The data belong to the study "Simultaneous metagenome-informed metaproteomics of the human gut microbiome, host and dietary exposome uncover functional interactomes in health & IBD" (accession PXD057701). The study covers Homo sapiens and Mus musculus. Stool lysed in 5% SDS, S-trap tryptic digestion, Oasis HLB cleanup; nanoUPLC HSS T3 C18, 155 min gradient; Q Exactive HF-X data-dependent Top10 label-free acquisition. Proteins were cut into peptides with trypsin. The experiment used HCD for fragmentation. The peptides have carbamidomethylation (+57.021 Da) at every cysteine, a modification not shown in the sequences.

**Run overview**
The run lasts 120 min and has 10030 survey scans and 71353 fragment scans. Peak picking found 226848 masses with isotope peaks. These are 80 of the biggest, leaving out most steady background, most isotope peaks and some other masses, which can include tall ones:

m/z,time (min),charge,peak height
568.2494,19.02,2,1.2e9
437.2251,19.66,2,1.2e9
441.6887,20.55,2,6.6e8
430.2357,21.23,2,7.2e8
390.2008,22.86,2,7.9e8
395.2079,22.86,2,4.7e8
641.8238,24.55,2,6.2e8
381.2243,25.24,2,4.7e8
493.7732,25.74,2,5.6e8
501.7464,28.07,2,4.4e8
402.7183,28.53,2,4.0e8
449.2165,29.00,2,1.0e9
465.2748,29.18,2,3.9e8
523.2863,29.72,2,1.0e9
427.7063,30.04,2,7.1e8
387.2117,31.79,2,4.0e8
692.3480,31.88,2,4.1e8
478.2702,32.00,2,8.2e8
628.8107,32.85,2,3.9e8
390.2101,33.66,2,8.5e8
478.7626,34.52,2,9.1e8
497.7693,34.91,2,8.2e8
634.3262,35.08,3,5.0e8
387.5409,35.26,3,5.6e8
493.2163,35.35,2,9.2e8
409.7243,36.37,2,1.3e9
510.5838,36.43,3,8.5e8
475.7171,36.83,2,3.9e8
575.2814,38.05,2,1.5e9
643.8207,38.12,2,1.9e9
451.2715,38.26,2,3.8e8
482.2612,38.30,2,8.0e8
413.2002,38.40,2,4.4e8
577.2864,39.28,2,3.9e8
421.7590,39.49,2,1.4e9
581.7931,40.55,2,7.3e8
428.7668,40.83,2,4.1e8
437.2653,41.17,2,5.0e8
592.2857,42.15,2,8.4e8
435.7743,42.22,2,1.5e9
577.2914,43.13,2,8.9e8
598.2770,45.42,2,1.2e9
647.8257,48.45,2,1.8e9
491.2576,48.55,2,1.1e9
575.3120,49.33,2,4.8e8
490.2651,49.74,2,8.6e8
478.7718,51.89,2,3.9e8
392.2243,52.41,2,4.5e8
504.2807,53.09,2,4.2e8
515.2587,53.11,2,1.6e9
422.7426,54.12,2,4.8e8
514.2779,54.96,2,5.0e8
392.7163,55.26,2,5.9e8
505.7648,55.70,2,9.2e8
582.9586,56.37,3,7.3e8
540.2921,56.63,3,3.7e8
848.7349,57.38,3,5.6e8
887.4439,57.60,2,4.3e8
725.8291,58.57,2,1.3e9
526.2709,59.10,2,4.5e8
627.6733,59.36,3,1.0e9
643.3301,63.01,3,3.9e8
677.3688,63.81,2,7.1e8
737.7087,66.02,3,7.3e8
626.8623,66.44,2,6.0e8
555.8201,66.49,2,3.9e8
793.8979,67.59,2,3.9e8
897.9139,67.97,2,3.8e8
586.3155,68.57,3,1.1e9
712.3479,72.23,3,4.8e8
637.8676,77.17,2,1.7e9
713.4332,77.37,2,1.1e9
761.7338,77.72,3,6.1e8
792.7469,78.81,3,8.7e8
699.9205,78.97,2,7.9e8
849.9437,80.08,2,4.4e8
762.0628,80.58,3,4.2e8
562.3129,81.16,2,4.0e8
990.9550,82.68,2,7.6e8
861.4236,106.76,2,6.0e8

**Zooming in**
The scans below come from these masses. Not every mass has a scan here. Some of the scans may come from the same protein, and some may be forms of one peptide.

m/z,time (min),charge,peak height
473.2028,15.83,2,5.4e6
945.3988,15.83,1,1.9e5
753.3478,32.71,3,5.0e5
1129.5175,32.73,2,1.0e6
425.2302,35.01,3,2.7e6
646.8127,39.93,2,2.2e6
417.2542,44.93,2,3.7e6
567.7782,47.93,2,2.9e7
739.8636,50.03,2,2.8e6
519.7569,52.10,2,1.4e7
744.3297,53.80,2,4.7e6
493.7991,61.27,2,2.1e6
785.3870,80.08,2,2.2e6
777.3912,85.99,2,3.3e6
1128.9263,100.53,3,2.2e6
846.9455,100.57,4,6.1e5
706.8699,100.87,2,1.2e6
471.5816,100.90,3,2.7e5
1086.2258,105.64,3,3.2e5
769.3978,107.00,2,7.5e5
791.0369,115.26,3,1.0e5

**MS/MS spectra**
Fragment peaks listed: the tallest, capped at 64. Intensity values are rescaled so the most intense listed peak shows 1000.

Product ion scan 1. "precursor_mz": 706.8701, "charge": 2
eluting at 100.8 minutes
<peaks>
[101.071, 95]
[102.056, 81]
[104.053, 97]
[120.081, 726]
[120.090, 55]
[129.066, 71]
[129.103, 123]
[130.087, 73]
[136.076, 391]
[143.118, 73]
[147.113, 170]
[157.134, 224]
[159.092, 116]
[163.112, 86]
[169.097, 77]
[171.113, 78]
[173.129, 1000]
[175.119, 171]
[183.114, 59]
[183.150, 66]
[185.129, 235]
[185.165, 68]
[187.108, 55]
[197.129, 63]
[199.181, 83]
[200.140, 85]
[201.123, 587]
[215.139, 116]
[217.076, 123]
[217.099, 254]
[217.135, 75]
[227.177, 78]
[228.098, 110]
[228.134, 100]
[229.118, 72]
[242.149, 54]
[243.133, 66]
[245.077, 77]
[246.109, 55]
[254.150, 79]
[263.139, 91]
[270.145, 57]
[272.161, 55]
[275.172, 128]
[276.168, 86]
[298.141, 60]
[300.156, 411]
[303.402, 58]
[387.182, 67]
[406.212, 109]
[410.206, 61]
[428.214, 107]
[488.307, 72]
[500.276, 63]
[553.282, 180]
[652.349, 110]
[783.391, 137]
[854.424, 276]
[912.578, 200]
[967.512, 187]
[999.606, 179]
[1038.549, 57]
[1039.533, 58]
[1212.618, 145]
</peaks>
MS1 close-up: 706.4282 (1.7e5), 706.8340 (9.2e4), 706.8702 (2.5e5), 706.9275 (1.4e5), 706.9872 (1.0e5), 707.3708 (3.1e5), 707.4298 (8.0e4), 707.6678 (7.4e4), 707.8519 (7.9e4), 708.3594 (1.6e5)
Interpretation: SISSALAMVFMGAK (confidence 99%)
Source protein: Serpin B6 (Serpinb6, Q60854, Mus musculus) (or a close relative)
Peak labels: 147.113 [y(1)] | 275.172 [y(3)] | 406.212 [y(4)] | 553.282 [y(5)] | 652.349 [y(6)] | 783.391 [y(7)] | 854.424 [y(8)] | 967.512 [y(9)] | 1038.549 [y(10)] | 1212.618 [y(12)] | 201.123 [b(2)] | 129.103 [y(1)-H2O] | 130.087 [y(1)-NH3] | 200.140 [y(2)-H2O] | 183.114 [b(2)-H2O] | 270.145 [b(3)-H2O] | 428.214 [b(5)-H2O] | 173.129 [a(2)] | 101.071 [internal-GA-CO] | 129.066 [internal-GA] | 157.134 [internal-AL-CO] | 185.129 [internal-AL] | 228.098 [internal-SSA-H2O] | 246.109 [internal-SSA] | 254.150 [internal-SAL-H2O] | 272.161 [internal-SAL] | 104.053 [immonium M] | 120.081 [immonium F]

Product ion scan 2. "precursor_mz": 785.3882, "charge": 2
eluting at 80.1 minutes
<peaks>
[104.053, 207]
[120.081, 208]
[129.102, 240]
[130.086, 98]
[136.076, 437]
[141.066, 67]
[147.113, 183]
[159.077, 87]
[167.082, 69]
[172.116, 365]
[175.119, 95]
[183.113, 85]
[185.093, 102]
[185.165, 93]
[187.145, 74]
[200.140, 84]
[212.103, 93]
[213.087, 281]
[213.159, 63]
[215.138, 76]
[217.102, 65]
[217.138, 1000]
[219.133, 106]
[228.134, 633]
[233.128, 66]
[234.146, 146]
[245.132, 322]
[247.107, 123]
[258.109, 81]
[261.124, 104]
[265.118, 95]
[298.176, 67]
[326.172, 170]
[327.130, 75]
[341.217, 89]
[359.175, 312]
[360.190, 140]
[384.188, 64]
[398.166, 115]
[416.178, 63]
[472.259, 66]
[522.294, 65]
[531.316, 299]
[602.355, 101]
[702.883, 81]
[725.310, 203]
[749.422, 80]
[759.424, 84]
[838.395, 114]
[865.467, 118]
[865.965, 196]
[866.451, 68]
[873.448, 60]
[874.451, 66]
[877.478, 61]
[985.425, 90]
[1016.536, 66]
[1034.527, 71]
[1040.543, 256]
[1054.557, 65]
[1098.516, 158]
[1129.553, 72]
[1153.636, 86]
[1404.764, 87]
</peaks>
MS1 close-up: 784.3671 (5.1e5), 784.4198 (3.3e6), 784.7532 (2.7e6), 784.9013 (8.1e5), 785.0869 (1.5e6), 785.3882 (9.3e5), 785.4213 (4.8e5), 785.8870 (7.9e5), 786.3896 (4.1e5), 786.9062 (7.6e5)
Interpretation: LNMIIM[+15.9949]LPDEHVE (confidence 99%)
Source protein: Serpin B6 (Serpinb6, Q60854, Mus musculus)
Peak labels: 384.188 [y(3)] | 725.310 [y(6)] | 838.395 [y(7)] | 985.425 [y(8)] | 1098.516 [y(9)] | 228.134 [b(2)] | 359.175 [b(3)] | 472.259 [b(4)] | 200.140 [a(2)] | 326.172 [internal-LPD] | 104.053 [immonium M]

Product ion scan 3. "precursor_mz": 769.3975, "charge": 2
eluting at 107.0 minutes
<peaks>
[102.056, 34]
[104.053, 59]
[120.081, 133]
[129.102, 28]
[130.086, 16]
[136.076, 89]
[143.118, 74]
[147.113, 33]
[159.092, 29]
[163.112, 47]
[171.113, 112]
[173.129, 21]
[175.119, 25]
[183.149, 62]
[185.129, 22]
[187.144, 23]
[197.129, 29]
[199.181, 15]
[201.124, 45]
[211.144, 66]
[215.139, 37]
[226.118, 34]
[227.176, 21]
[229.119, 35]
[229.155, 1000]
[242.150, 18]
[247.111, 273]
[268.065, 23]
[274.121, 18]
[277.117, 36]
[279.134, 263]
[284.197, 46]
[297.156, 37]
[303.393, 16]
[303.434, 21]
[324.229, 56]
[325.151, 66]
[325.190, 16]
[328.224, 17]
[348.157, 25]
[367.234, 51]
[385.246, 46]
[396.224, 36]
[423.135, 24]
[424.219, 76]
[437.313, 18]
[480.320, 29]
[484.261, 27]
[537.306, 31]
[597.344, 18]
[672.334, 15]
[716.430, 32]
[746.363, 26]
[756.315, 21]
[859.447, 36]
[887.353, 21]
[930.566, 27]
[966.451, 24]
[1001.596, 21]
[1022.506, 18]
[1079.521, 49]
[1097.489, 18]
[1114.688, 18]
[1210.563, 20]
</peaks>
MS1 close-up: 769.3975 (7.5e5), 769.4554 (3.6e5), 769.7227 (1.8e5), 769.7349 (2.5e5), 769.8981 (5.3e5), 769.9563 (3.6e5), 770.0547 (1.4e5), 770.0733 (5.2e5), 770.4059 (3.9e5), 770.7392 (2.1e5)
Interpretation: LPIICFDYGMVPI (confidence 99%)
Source protein: Murinoglobulin-1 (Mug1, P28665, Mus musculus)
Peak labels: 229.155 [y(2)] | 328.224 [y(3)] | 211.144 [b(2)] | 324.229 [b(3)] | 437.313 [b(4)] | 597.344 [b(5)] | 859.447 [b(7)] | 1022.506 [b(8)] | 1079.521 [b(9)] | 1210.563 [b(10)] | 183.149 [a(2)] | 197.129 [internal-VP] | 199.181 [internal-II-CO] | 227.176 [internal-II] | 274.121 [internal-IC] | 423.135 [internal-CFD] | 484.261 [internal-PIIC] | 104.053 [immonium M] | 120.081 [immonium F] | 136.076 [immonium Y]

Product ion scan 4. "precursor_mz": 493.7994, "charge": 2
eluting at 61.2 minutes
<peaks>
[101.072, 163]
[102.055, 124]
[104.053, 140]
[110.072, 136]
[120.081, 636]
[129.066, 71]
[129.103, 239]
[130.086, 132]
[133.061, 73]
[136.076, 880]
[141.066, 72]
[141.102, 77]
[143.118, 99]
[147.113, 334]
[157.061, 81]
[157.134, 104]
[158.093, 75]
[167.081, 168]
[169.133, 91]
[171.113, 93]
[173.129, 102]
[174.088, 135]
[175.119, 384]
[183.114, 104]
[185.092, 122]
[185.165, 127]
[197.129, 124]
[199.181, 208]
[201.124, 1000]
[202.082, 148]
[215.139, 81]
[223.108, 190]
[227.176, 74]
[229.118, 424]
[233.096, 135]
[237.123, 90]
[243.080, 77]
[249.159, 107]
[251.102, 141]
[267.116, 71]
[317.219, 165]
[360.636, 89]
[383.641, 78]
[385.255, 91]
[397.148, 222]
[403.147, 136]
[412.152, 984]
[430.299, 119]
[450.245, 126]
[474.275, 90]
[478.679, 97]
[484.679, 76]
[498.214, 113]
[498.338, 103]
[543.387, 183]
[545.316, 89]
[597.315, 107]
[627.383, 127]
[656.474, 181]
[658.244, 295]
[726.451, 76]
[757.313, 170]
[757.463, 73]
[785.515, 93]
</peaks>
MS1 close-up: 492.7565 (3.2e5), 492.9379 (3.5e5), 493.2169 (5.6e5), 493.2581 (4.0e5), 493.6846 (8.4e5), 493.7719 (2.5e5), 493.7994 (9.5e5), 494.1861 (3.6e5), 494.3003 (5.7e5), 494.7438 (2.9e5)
Interpretation: NSEILLGLK (confidence 90%)
Source protein: Glutathione peroxidase 6 (Gpx6, Q91WR8, Mus musculus)
Peak labels: 147.113 [y(1)] | 317.219 [y(3)] | 430.299 [y(4)] | 543.387 [y(5)] | 656.474 [y(6)] | 785.515 [y(7)] | 202.082 [b(2)] | 129.103 [y(1)-H2O] | 130.086 [y(1)-NH3] | 174.088 [a(2)] | 102.055 [immonium E]

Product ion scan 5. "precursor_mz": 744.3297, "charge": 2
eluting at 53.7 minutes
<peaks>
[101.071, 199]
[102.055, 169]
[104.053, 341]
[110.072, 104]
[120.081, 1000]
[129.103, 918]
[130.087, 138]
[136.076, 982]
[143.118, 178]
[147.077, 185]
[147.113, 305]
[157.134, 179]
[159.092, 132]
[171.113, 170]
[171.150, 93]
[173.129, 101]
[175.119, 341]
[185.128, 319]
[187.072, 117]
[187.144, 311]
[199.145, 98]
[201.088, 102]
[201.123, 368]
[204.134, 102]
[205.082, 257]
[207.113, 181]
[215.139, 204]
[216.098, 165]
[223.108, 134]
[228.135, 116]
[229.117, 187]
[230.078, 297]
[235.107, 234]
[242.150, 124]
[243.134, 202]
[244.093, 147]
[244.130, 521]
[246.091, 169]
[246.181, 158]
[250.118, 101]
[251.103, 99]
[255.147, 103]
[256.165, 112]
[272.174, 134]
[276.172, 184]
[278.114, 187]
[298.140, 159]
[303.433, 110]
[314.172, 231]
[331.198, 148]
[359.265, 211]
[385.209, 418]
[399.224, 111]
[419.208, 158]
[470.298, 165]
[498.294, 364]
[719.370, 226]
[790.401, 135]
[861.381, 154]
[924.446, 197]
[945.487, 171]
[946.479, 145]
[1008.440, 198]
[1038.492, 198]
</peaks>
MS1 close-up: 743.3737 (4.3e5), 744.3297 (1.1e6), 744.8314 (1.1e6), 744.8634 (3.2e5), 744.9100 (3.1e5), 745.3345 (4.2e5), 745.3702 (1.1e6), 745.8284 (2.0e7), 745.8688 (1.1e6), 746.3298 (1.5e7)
Interpretation: FKLEENYNMNDA (confidence 60%)
Source protein: Serpin B6 (Serpinb6, Q60854, Mus musculus), if the peptide is right
Peak labels: 205.082 [y(2)] | 276.172 [b(2)] | 924.446 [b(7)] | 1038.492 [b(8)] | 187.072 [y(2)-H2O] | 102.055 [immonium E] | 104.053 [immonium M] | 120.081 [immonium F] | 136.076 [immonium Y]

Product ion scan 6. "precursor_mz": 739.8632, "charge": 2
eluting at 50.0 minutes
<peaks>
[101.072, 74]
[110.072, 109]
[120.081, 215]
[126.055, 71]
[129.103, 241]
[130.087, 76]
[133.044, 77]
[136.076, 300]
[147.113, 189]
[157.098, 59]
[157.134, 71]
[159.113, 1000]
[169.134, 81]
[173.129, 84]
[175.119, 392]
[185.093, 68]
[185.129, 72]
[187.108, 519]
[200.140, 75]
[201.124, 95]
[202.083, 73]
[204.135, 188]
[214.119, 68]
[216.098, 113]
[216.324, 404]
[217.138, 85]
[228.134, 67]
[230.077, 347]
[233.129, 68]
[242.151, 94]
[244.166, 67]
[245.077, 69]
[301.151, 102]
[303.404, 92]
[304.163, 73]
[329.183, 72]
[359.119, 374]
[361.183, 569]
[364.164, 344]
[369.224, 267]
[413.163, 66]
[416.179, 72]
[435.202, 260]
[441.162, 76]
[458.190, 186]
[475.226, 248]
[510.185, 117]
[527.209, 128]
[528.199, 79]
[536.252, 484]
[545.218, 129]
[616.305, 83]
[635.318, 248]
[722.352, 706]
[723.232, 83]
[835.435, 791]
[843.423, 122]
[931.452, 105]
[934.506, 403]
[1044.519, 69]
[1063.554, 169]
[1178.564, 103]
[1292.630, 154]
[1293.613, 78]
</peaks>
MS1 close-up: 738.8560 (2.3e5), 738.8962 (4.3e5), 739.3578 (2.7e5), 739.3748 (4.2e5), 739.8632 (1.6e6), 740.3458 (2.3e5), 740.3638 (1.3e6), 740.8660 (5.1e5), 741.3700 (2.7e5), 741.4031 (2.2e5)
Interpretation: SVNDEVLSVTACGK (confidence 99%)
Source protein: Murinoglobulin-1 (Mug1, P28665, Mus musculus)
Peak labels: 147.113 [y(1)] | 204.135 [y(2)] | 364.164 [y(3)] | 435.202 [y(4)] | 536.252 [y(5)] | 635.318 [y(6)] | 722.352 [y(7)] | 835.435 [y(8)] | 934.506 [y(9)] | 1063.554 [y(10)] | 1178.564 [y(11)] | 1292.630 [y(12)] | 187.108 [b(2)] | 301.151 [b(3)] | 416.179 [b(4)] | 545.218 [b(5)] | 1044.519 [b(10)] | 129.103 [y(1)-H2O] | 130.087 [y(1)-NH3] | 527.209 [b(5)-H2O] | 528.199 [b(5)-NH3] | 159.113 [a(2)] | 173.129 [internal-LS-CO] | 201.124 [internal-LS] | 202.083 [internal-ND-CO] | 214.119 [internal-VN] | 230.077 [internal-ND] | 245.077 [internal-DE] | 359.119 [internal-NDE] | 458.190 [internal-VNDE] | 133.044 [immonium C(cam)]

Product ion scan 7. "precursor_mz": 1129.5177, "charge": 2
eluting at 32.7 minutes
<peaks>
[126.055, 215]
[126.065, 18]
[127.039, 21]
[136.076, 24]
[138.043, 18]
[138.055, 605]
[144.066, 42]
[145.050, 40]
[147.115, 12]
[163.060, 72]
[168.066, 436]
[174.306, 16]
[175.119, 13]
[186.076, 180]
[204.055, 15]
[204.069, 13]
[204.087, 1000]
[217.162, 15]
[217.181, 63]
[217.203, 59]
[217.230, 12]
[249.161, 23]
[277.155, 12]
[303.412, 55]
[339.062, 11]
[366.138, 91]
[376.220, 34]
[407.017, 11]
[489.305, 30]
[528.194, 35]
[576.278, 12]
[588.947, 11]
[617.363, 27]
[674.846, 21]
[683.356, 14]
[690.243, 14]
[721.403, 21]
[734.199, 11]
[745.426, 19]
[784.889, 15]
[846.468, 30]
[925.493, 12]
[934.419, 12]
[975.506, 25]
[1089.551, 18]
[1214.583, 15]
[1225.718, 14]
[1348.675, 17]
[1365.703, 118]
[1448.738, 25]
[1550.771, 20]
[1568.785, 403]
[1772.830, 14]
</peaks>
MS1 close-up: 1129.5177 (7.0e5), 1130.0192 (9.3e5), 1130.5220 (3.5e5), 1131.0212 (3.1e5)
Interpretation: YLN[+892.3172]ETQQLTQK (confidence 90%)
Source protein: Murinoglobulin-1 (Mug1, P28665, Mus musculus)
Peak labels: 147.115 [y(1)] | 376.220 [y(3)] | 489.305 [y(4)] | 617.363 [y(5)] | 745.426 [y(6)] | 846.468 [y(7)] | 975.506 [y(8)] | 1089.551 [y(9)] | 277.155 [b(2)] | 249.161 [a(2)] | 138.055 [HexNAc fragment] | 144.066 [HexNAc fragment] | 168.066 [HexNAc-2H2O] | 186.076 [HexNAc-H2O] | 204.087 [HexNAc] | 366.138 [HexHexNAc] | 528.194 [Hex2HexNAc] | 683.356 [Y0++] | 784.889 [Y1++] | 1365.703 [Y0] | 1568.785 [Y1] | 136.076 [immonium Y]

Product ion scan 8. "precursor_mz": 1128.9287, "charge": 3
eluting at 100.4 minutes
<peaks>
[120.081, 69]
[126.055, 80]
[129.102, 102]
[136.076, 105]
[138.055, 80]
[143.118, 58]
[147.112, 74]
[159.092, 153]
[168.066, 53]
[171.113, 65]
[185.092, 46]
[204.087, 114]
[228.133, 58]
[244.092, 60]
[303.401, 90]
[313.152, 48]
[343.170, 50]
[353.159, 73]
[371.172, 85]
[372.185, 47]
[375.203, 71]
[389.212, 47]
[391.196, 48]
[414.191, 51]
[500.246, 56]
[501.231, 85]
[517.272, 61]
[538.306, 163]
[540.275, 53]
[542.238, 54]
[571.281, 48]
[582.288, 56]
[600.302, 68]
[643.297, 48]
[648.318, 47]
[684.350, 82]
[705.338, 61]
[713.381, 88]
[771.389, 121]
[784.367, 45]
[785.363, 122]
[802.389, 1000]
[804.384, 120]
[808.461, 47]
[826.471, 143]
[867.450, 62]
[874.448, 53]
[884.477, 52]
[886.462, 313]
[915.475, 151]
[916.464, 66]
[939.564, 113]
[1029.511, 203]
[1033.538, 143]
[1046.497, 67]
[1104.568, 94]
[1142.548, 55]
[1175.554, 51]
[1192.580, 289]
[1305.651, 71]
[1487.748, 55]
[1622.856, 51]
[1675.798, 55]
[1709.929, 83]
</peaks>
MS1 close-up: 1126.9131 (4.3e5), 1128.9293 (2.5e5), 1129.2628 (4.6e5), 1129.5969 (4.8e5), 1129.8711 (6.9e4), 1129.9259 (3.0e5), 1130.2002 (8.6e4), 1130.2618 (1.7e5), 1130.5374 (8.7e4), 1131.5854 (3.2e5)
Interpretation: AVDQSVLLLKPESELSPSWIYNLPGMQQNK (confidence 99%)
Source protein: Murinoglobulin-1 (Mug1, P28665, Mus musculus)
Peak labels: 147.112 [y(1)] | 389.212 [y(3)] | 517.272 [y(4)] | 648.318 [y(5)] | 705.338 [y(6)] | 802.389 [y(7)] | 915.475 [y(8)] | 1029.511 [y(9)] | 1192.580 [y(10)] | 1305.651 [y(11)] | 1675.798 [y(14)] | 1046.497 [y(18)++] | 171.113 [b(2)] | 414.191 [b(4)] | 501.231 [b(5)] | 600.302 [b(6)] | 713.381 [b(7)] | 826.471 [b(8)] | 939.564 [b(9)] | 1709.929 [b(16)] | 129.102 [y(1)-H2O] | 372.185 [y(3)-NH3] | 500.246 [y(4)-NH3] | 785.363 [y(7)-NH3] | 1175.554 [y(10)-NH3] | 582.288 [b(6)-H2O] | 808.461 [b(8)-H2O] | 143.118 [a(2)] | 185.092 [internal-SP] | 228.133 [internal-NL] | 244.092 [internal-DQ] | 353.159 [internal-PSW-H2O] | 371.172 [internal-PSW] | 391.196 [internal-IYN] | 542.238 [internal-PGMQQ] | 643.297 [internal-PESELS] | 136.076 [immonium Y] | 159.092 [immonium W]

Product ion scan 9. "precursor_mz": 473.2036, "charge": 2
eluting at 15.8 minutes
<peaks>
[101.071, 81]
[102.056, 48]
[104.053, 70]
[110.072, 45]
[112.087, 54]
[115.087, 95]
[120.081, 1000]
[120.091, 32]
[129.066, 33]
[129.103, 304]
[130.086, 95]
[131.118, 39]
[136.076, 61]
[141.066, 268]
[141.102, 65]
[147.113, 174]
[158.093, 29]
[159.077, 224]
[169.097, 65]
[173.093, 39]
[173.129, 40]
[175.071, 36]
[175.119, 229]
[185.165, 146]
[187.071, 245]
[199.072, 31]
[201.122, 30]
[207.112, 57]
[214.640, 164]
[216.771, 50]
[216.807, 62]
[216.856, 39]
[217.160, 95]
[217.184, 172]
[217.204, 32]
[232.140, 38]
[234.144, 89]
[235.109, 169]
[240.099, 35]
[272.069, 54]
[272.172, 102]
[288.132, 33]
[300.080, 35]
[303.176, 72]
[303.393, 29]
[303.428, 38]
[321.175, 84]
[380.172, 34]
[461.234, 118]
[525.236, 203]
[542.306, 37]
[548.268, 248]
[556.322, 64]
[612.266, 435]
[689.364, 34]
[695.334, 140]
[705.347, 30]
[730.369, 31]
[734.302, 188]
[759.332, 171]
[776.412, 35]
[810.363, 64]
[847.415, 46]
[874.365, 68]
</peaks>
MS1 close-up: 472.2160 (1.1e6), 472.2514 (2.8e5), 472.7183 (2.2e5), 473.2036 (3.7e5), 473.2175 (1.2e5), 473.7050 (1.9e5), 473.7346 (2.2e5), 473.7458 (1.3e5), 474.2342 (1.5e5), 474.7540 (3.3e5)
Interpretation: ADFSGM[+15.9949]SSK (confidence 99%)
Source protein: Serpin B6 (Serpinb6, Q60854, Mus musculus)
Peak labels: 147.113 [y(1)] | 234.144 [y(2)] | 321.175 [y(3)] | 525.236 [y(5)] | 612.266 [y(6)] | 759.332 [y(7)] | 380.172 [y(7)++] | 874.365 [y(8)] | 187.071 [b(2)] | 129.103 [y(1)-H2O] | 130.086 [y(1)-NH3] | 461.234 [y(5)-CH4SO] | 548.268 [y(6)-CH4SO] | 695.334 [y(7)-CH4SO] | 810.363 [y(8)-CH4SO] | 159.077 [a(2)] | 175.071 [internal-SS] | 207.112 [internal-FS-CO] | 235.109 [internal-FS] | 104.053 [immonium M] | 120.081 [immonium F]

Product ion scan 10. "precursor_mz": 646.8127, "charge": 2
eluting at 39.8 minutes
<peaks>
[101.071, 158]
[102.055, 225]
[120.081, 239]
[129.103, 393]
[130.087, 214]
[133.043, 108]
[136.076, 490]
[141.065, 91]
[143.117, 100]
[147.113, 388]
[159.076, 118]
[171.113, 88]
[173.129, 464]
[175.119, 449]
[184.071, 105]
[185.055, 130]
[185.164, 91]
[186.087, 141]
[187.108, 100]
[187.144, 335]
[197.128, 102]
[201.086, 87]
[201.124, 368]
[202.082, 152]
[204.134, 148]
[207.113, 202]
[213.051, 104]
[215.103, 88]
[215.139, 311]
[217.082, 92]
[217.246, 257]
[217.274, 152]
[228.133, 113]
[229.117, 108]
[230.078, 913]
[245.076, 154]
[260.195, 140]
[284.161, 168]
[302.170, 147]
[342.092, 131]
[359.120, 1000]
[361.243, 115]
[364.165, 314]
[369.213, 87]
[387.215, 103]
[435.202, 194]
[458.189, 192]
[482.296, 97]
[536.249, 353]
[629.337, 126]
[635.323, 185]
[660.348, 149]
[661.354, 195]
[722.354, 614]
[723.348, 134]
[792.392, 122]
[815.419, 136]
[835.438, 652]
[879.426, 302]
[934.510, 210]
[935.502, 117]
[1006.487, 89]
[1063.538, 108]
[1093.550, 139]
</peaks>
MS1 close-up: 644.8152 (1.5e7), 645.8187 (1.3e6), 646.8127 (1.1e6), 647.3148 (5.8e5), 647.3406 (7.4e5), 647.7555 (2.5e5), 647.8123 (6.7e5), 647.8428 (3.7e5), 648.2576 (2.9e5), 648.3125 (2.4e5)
Relative to scan 6, this peptide measures about 186.10 Da lighter. Shared peaks include that scan's y(3), y(4), y(5), y(6), y(7), y(8), y(9) and y(10). Moved by the same mass: that scan's b(4) to 230.078 (b(2) here), b(5) to 359.120 (b(3) here).
Interpretation: NDEVLSVTACGK (confidence 99%)
Source protein: Murinoglobulin-1 (Mug1, P28665, Mus musculus)
Peak labels: 147.113 [y(1)] | 204.134 [y(2)] | 364.165 [y(3)] | 435.202 [y(4)] | 536.249 [y(5)] | 635.323 [y(6)] | 722.354 [y(7)] | 835.438 [y(8)] | 934.510 [y(9)] | 1063.538 [y(10)] | 230.078 [b(2)] | 359.120 [b(3)] | 458.189 [b(4)] | 129.103 [y(1)-H2O] | 130.087 [y(1)-NH3] | 187.108 [y(2)-NH3] | 213.051 [b(2)-NH3] | 342.092 [b(3)-NH3] | 202.082 [a(2)] | 173.129 [internal-LS-CO] | 201.124 [internal-LS] | 217.082 [internal-DE-CO] | 229.117 [internal-EV] | 245.076 [internal-DE] | 102.055 [immonium E] | 133.043 [immonium C(cam)]

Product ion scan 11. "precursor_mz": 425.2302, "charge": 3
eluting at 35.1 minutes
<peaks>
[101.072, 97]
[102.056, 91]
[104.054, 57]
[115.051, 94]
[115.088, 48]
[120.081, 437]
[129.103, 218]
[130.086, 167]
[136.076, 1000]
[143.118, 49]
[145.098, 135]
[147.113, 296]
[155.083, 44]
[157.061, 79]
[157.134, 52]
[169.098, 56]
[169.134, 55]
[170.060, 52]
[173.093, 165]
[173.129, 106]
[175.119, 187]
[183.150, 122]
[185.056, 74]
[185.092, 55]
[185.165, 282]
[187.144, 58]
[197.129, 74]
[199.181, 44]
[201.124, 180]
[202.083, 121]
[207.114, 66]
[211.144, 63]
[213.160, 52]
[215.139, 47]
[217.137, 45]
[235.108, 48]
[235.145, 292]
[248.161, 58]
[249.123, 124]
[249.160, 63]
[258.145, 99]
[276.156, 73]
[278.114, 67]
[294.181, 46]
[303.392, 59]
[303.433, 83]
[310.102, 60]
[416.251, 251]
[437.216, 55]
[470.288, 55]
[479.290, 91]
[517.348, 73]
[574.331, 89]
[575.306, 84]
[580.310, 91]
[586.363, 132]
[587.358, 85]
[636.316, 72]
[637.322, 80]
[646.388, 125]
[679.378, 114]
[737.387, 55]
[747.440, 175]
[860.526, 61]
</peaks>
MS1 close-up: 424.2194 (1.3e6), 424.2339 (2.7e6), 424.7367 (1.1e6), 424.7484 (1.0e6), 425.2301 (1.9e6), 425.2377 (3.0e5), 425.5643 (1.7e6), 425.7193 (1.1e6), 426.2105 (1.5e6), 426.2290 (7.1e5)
Interpretation: SNDPLTETIRK (confidence 99%)
Source protein: Murinoglobulin-1 (Mug1, P28665, Mus musculus)
Peak labels: 147.113 [y(1)] | 517.348 [y(4)] | 646.388 [y(5)] | 747.440 [y(6)] | 860.526 [y(7)] | 479.290 [y(8)++] | 202.083 [b(2)] | 129.103 [y(1)-H2O] | 130.086 [y(1)-NH3] | 470.288 [y(8)-H2O++] | 185.056 [b(2)-NH3] | 102.056 [immonium E]

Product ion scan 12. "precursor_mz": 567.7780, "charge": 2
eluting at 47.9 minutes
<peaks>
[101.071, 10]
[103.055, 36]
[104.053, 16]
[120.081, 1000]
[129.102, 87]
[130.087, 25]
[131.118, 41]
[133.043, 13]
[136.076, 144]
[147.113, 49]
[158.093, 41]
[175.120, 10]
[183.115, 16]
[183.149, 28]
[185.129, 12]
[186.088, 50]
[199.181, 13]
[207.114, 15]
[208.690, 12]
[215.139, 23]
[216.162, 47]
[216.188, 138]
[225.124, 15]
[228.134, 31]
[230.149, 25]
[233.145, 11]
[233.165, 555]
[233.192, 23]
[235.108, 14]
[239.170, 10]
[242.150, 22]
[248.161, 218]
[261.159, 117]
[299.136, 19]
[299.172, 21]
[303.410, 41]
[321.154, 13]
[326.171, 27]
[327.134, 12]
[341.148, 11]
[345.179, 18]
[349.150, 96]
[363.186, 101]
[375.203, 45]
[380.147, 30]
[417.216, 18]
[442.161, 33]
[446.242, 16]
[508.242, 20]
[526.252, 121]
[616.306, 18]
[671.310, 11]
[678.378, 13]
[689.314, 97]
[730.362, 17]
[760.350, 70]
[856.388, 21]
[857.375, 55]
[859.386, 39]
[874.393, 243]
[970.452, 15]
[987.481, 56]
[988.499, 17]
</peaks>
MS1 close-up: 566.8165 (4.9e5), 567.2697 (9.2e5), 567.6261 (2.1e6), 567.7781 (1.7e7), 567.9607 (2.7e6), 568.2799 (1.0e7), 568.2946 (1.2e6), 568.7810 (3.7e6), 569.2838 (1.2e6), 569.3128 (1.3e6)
Interpretation: FLNAESYYK (confidence 98%)
Source protein: Tetratricopeptide repeat protein 14 (Ttc14, Q9CSP9, Mus musculus)
Peak labels: 147.113 [y(1)] | 689.314 [y(5)] | 760.350 [y(6)] | 874.393 [y(7)] | 987.481 [y(8)] | 261.159 [b(2)] | 375.203 [b(3)] | 446.242 [b(4)] | 129.102 [y(1)-H2O] | 130.087 [y(1)-NH3] | 671.310 [y(5)-H2O] | 856.388 [y(7)-H2O] | 857.375 [y(7)-NH3] | 970.452 [y(8)-NH3] | 233.165 [a(2)] | 158.093 [internal-NA-CO] | 186.088 [internal-NA] | 228.134 [internal-LN] | 299.172 [internal-LNA] | 327.134 [internal-YY] | 380.147 [internal-ESY] | 120.081 [immonium F] | 136.076 [immonium Y]

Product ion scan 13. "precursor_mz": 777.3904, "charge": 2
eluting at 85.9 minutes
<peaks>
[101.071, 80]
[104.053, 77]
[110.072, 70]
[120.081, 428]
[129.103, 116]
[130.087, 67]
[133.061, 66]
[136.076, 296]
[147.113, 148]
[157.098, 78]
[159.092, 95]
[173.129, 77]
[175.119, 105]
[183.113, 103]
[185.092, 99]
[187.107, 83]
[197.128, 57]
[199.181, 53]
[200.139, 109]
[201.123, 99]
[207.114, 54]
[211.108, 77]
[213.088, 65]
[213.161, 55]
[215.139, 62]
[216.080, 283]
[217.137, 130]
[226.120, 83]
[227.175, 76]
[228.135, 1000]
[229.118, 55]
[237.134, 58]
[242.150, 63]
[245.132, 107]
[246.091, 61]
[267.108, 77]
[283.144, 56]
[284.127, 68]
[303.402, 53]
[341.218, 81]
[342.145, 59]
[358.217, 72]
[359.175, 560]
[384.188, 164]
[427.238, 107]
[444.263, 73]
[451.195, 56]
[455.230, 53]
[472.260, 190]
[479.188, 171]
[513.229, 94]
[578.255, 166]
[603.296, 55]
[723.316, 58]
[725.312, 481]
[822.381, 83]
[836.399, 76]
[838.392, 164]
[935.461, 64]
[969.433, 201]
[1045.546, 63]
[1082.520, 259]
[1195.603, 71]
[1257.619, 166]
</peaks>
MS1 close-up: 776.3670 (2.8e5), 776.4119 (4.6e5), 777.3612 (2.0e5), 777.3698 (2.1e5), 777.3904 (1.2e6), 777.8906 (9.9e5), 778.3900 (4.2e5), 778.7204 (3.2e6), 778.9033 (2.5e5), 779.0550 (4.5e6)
Relative to scan 2, the neutral mass is about 16.00 Da lighter. The peaks in common include that scan's b(2), b(3), b(4), y(3), y(6) and y(7). Shifted by that mass: scan 2's y(8) to 969.433, y(9) to 1082.520.
Interpretation: LNMIIMLPDEHVE (confidence 99%)
Source protein: Serpin B6 (Serpinb6, Q60854, Mus musculus)
Peak labels: 384.188 [y(3)] | 513.229 [y(4)] | 725.312 [y(6)] | 838.392 [y(7)] | 969.433 [y(8)] | 1082.520 [y(9)] | 1195.603 [y(10)] | 228.135 [b(2)] | 359.175 [b(3)] | 472.260 [b(4)] | 229.118 [y(2)-H2O] | 211.108 [b(2)-NH3] | 342.145 [b(3)-NH3] | 455.230 [b(4)-NH3] | 200.139 [a(2)] | 444.263 [a(4)] | 185.092 [internal-PD-CO] | 199.181 [internal-II-CO] | 213.088 [internal-PD] | 217.137 [internal-MI-CO] | 227.175 [internal-II] | 237.134 [internal-HV] | 245.132 [internal-MI] | 246.091 [internal-NM] | 267.108 [internal-EH] | 358.217 [internal-MII] | 479.188 [internal-PDEH] | 578.255 [internal-PDEHV] | 104.053 [immonium M] | 110.072 [immonium H]

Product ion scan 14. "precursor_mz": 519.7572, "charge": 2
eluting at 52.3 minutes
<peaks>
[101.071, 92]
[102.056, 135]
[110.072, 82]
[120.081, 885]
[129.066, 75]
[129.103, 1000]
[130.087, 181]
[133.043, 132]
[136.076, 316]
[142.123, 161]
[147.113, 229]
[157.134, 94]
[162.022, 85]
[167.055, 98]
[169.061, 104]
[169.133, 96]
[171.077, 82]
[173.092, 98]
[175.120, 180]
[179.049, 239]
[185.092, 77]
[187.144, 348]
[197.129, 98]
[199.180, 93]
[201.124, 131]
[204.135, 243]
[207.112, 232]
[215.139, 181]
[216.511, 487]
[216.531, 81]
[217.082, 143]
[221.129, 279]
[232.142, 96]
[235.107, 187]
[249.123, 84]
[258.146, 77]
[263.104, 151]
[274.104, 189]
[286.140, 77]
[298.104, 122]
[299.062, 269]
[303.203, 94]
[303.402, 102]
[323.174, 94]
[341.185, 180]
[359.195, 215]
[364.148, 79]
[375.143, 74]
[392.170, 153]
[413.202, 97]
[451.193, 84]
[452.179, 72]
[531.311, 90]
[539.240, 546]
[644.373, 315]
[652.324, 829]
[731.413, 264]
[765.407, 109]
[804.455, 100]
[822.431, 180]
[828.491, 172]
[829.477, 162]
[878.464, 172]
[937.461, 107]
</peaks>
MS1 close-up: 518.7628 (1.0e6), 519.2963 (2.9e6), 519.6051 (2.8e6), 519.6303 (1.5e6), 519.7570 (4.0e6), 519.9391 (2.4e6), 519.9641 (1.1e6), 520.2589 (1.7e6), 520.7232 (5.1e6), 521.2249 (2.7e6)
Interpretation: TN[+0.9840]GILFCGR (confidence 99%)
Source protein: Serpin B6 (Serpinb6, Q60854, Mus musculus)
Peak labels: 175.120 [y(1)] | 232.142 [y(2)] | 392.170 [y(3)] | 539.240 [y(4)] | 652.324 [y(5)] | 765.407 [y(6)] | 822.431 [y(7)] | 937.461 [y(8)] | 217.082 [b(2)] | 274.104 [b(3)] | 375.143 [y(3)-NH3] | 286.140 [internal-N[+0.9840]GI] | 120.081 [immonium F] | 133.043 [immonium C(cam)]

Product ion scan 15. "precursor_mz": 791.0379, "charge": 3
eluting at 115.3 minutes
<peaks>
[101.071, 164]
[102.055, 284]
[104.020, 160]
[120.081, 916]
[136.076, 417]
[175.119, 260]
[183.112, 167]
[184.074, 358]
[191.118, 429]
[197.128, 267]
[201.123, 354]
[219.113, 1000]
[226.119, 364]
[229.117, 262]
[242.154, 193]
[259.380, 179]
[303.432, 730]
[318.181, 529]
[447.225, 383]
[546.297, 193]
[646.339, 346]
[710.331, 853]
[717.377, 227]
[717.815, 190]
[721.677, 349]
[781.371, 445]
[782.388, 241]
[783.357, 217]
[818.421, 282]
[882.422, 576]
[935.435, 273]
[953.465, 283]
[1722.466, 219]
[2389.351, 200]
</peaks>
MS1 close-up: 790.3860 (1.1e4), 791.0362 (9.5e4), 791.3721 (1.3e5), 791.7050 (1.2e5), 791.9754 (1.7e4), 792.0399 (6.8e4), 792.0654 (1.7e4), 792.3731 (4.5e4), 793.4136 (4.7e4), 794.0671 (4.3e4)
Interpretation: AFVEVNEEGTEAAAATAGMM[+15.9949]TVR (confidence 50%) / AFVEVNEEGTEAAAATAGM[+15.9949]MTVR (confidence 40%)
The site of the modification is ambiguous.
Source protein: Serpin B6 (Serpinb6, Q60854, Mus musculus)
Peak labels, assuming the first: 175.119 [y(1)] | 710.331 [y(6)] | 781.371 [y(7)] | 882.422 [y(8)] | 953.465 [y(9)] | 219.113 [b(2)] | 318.181 [b(3)] | 447.225 [b(4)] | 546.297 [b(5)] | 646.339 [y(6)-CH4SO] | 717.377 [y(7)-CH4SO] | 818.421 [y(8)-CH4SO] | 935.435 [y(9)-H2O] | 783.357 [y(16)-NH3++] | 191.118 [a(2)] | 183.112 [internal-TV-H2O] | 201.123 [internal-TV] | 229.117 [internal-VE] | 102.055 [immonium E] | 120.081 [immonium F]

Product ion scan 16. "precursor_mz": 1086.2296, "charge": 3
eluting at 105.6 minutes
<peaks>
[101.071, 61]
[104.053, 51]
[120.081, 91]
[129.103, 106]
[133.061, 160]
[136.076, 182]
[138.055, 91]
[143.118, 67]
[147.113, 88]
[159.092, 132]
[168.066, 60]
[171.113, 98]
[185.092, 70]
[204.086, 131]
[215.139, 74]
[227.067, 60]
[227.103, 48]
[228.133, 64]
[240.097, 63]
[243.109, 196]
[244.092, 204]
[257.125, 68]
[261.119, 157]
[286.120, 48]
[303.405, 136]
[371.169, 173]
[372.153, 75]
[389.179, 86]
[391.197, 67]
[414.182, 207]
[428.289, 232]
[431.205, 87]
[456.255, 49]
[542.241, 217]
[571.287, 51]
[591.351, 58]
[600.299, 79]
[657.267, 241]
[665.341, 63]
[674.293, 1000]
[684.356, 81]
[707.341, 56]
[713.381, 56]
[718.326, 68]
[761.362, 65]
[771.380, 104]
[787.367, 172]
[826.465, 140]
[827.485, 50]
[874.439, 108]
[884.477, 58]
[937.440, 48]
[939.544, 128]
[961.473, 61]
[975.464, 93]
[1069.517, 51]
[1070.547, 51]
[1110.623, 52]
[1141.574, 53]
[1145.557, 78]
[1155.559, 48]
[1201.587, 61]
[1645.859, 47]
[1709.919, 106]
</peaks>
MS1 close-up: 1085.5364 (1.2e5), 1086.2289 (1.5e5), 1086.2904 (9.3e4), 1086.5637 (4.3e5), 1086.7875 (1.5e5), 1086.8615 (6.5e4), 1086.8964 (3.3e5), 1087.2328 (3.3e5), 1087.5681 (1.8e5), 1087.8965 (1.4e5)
Against scan 8, the neutral mass is about 128.10 Da lighter. The peaks in common include scan 8's b(2), b(6), b(7), b(8), b(9) and b(16). Shifted by that mass: that scan's y(3) to 261.119 (y(2) here), y(4) to 389.179 (y(3) here), y(7) to 674.293 (y(6) here), y(8) to 787.367 (y(7) here).
Interpretation: AVDQSVLLLKPESELSPSWIYNLPGMQQN (confidence 90%)
Source protein: Murinoglobulin-1 (Mug1, P28665, Mus musculus)
Peak labels: 133.061 [y(1)] | 261.119 [y(2)] | 389.179 [y(3)] | 674.293 [y(6)] | 787.367 [y(7)] | 171.113 [b(2)] | 600.299 [b(6)] | 713.381 [b(7)] | 826.465 [b(8)] | 939.544 [b(9)] | 1709.919 [b(16)] | 243.109 [y(2)-H2O] | 244.092 [y(2)-NH3] | 371.169 [y(3)-H2O] | 372.153 [y(3)-NH3] | 657.267 [y(6)-NH3] | 143.118 [a(2)] | 185.092 [internal-SP] | 227.103 [internal-PE] | 228.133 [internal-NL] | 257.125 [internal-QQ] | 286.120 [internal-PGM] | 391.197 [internal-IYN] | 414.182 [internal-PGMQ] | 542.241 [internal-PGMQQ] | 761.362 [internal-PSWIYN] | 101.071 [immonium Q] | 104.053 [immonium M] | 136.076 [immonium Y] | 159.092 [immonium W]

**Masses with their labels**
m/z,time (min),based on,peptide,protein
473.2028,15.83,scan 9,ADFSGM[+15.9949]SSK,Serpinb6
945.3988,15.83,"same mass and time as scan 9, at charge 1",ADFSGM[+15.9949]SSK,Serpinb6
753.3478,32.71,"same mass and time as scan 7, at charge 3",YLN[+892.3172]ETQQLTQK,Mug1
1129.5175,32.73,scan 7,YLN[+892.3172]ETQQLTQK,Mug1
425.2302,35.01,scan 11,SNDPLTETIRK,Mug1
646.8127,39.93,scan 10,NDEVLSVTACGK,Mug1
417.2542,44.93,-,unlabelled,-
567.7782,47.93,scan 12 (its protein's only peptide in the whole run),FLNAESYYK,Ttc14 (rests on one peptide)
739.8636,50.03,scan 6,SVNDEVLSVTACGK,Mug1
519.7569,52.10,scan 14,TN[+0.9840]GILFCGR,Serpinb6
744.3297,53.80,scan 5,FKLEENYNMNDA (uncertain),"Serpinb6, if the peptide is right"
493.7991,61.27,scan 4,NSEILLGLK,Gpx6
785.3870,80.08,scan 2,LNMIIM[+15.9949]LPDEHVE,Serpinb6
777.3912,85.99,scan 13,LNMIIMLPDEHVE,Serpinb6
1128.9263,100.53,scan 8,AVDQSVLLLKPESELSPSWIYNLPGMQQNK,Mug1
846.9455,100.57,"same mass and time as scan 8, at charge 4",AVDQSVLLLKPESELSPSWIYNLPGMQQNK,Mug1
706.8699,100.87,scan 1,SISSALAMVFMGAK,Serpinb6 (or a close relative)
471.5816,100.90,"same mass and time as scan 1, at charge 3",SISSALAMVFMGAK,Serpinb6 (or a close relative)
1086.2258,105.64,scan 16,AVDQSVLLLKPESELSPSWIYNLPGMQQN,Mug1
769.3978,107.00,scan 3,LPIICFDYGMVPI,Mug1
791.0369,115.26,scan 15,AFVEVNEEGTEAAAATAGMM[+15.9949]TVR (site uncertain),Serpinb6

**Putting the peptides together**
- Scans 1, 2, 9, 13, 14 and 15: 5 peptides of Serpin B6 (Serpinb6, Q60854, Mus musculus). These scans cover residues 33-46, 230-242, 301-309, 321-343 and 366-374 of its 378 residues. 1 of the peptides could also come from a close relative. Scan 5 may belong here too.
- Scans 3, 6, 7, 8, 10, 11 and 16: 7 peptides of Murinoglobulin-1 (Mug1, P28665, Mus musculus). These scans cover residues 240-253, 591-620, 676-688, 725-735 and 991-1001 of its 1476 residues.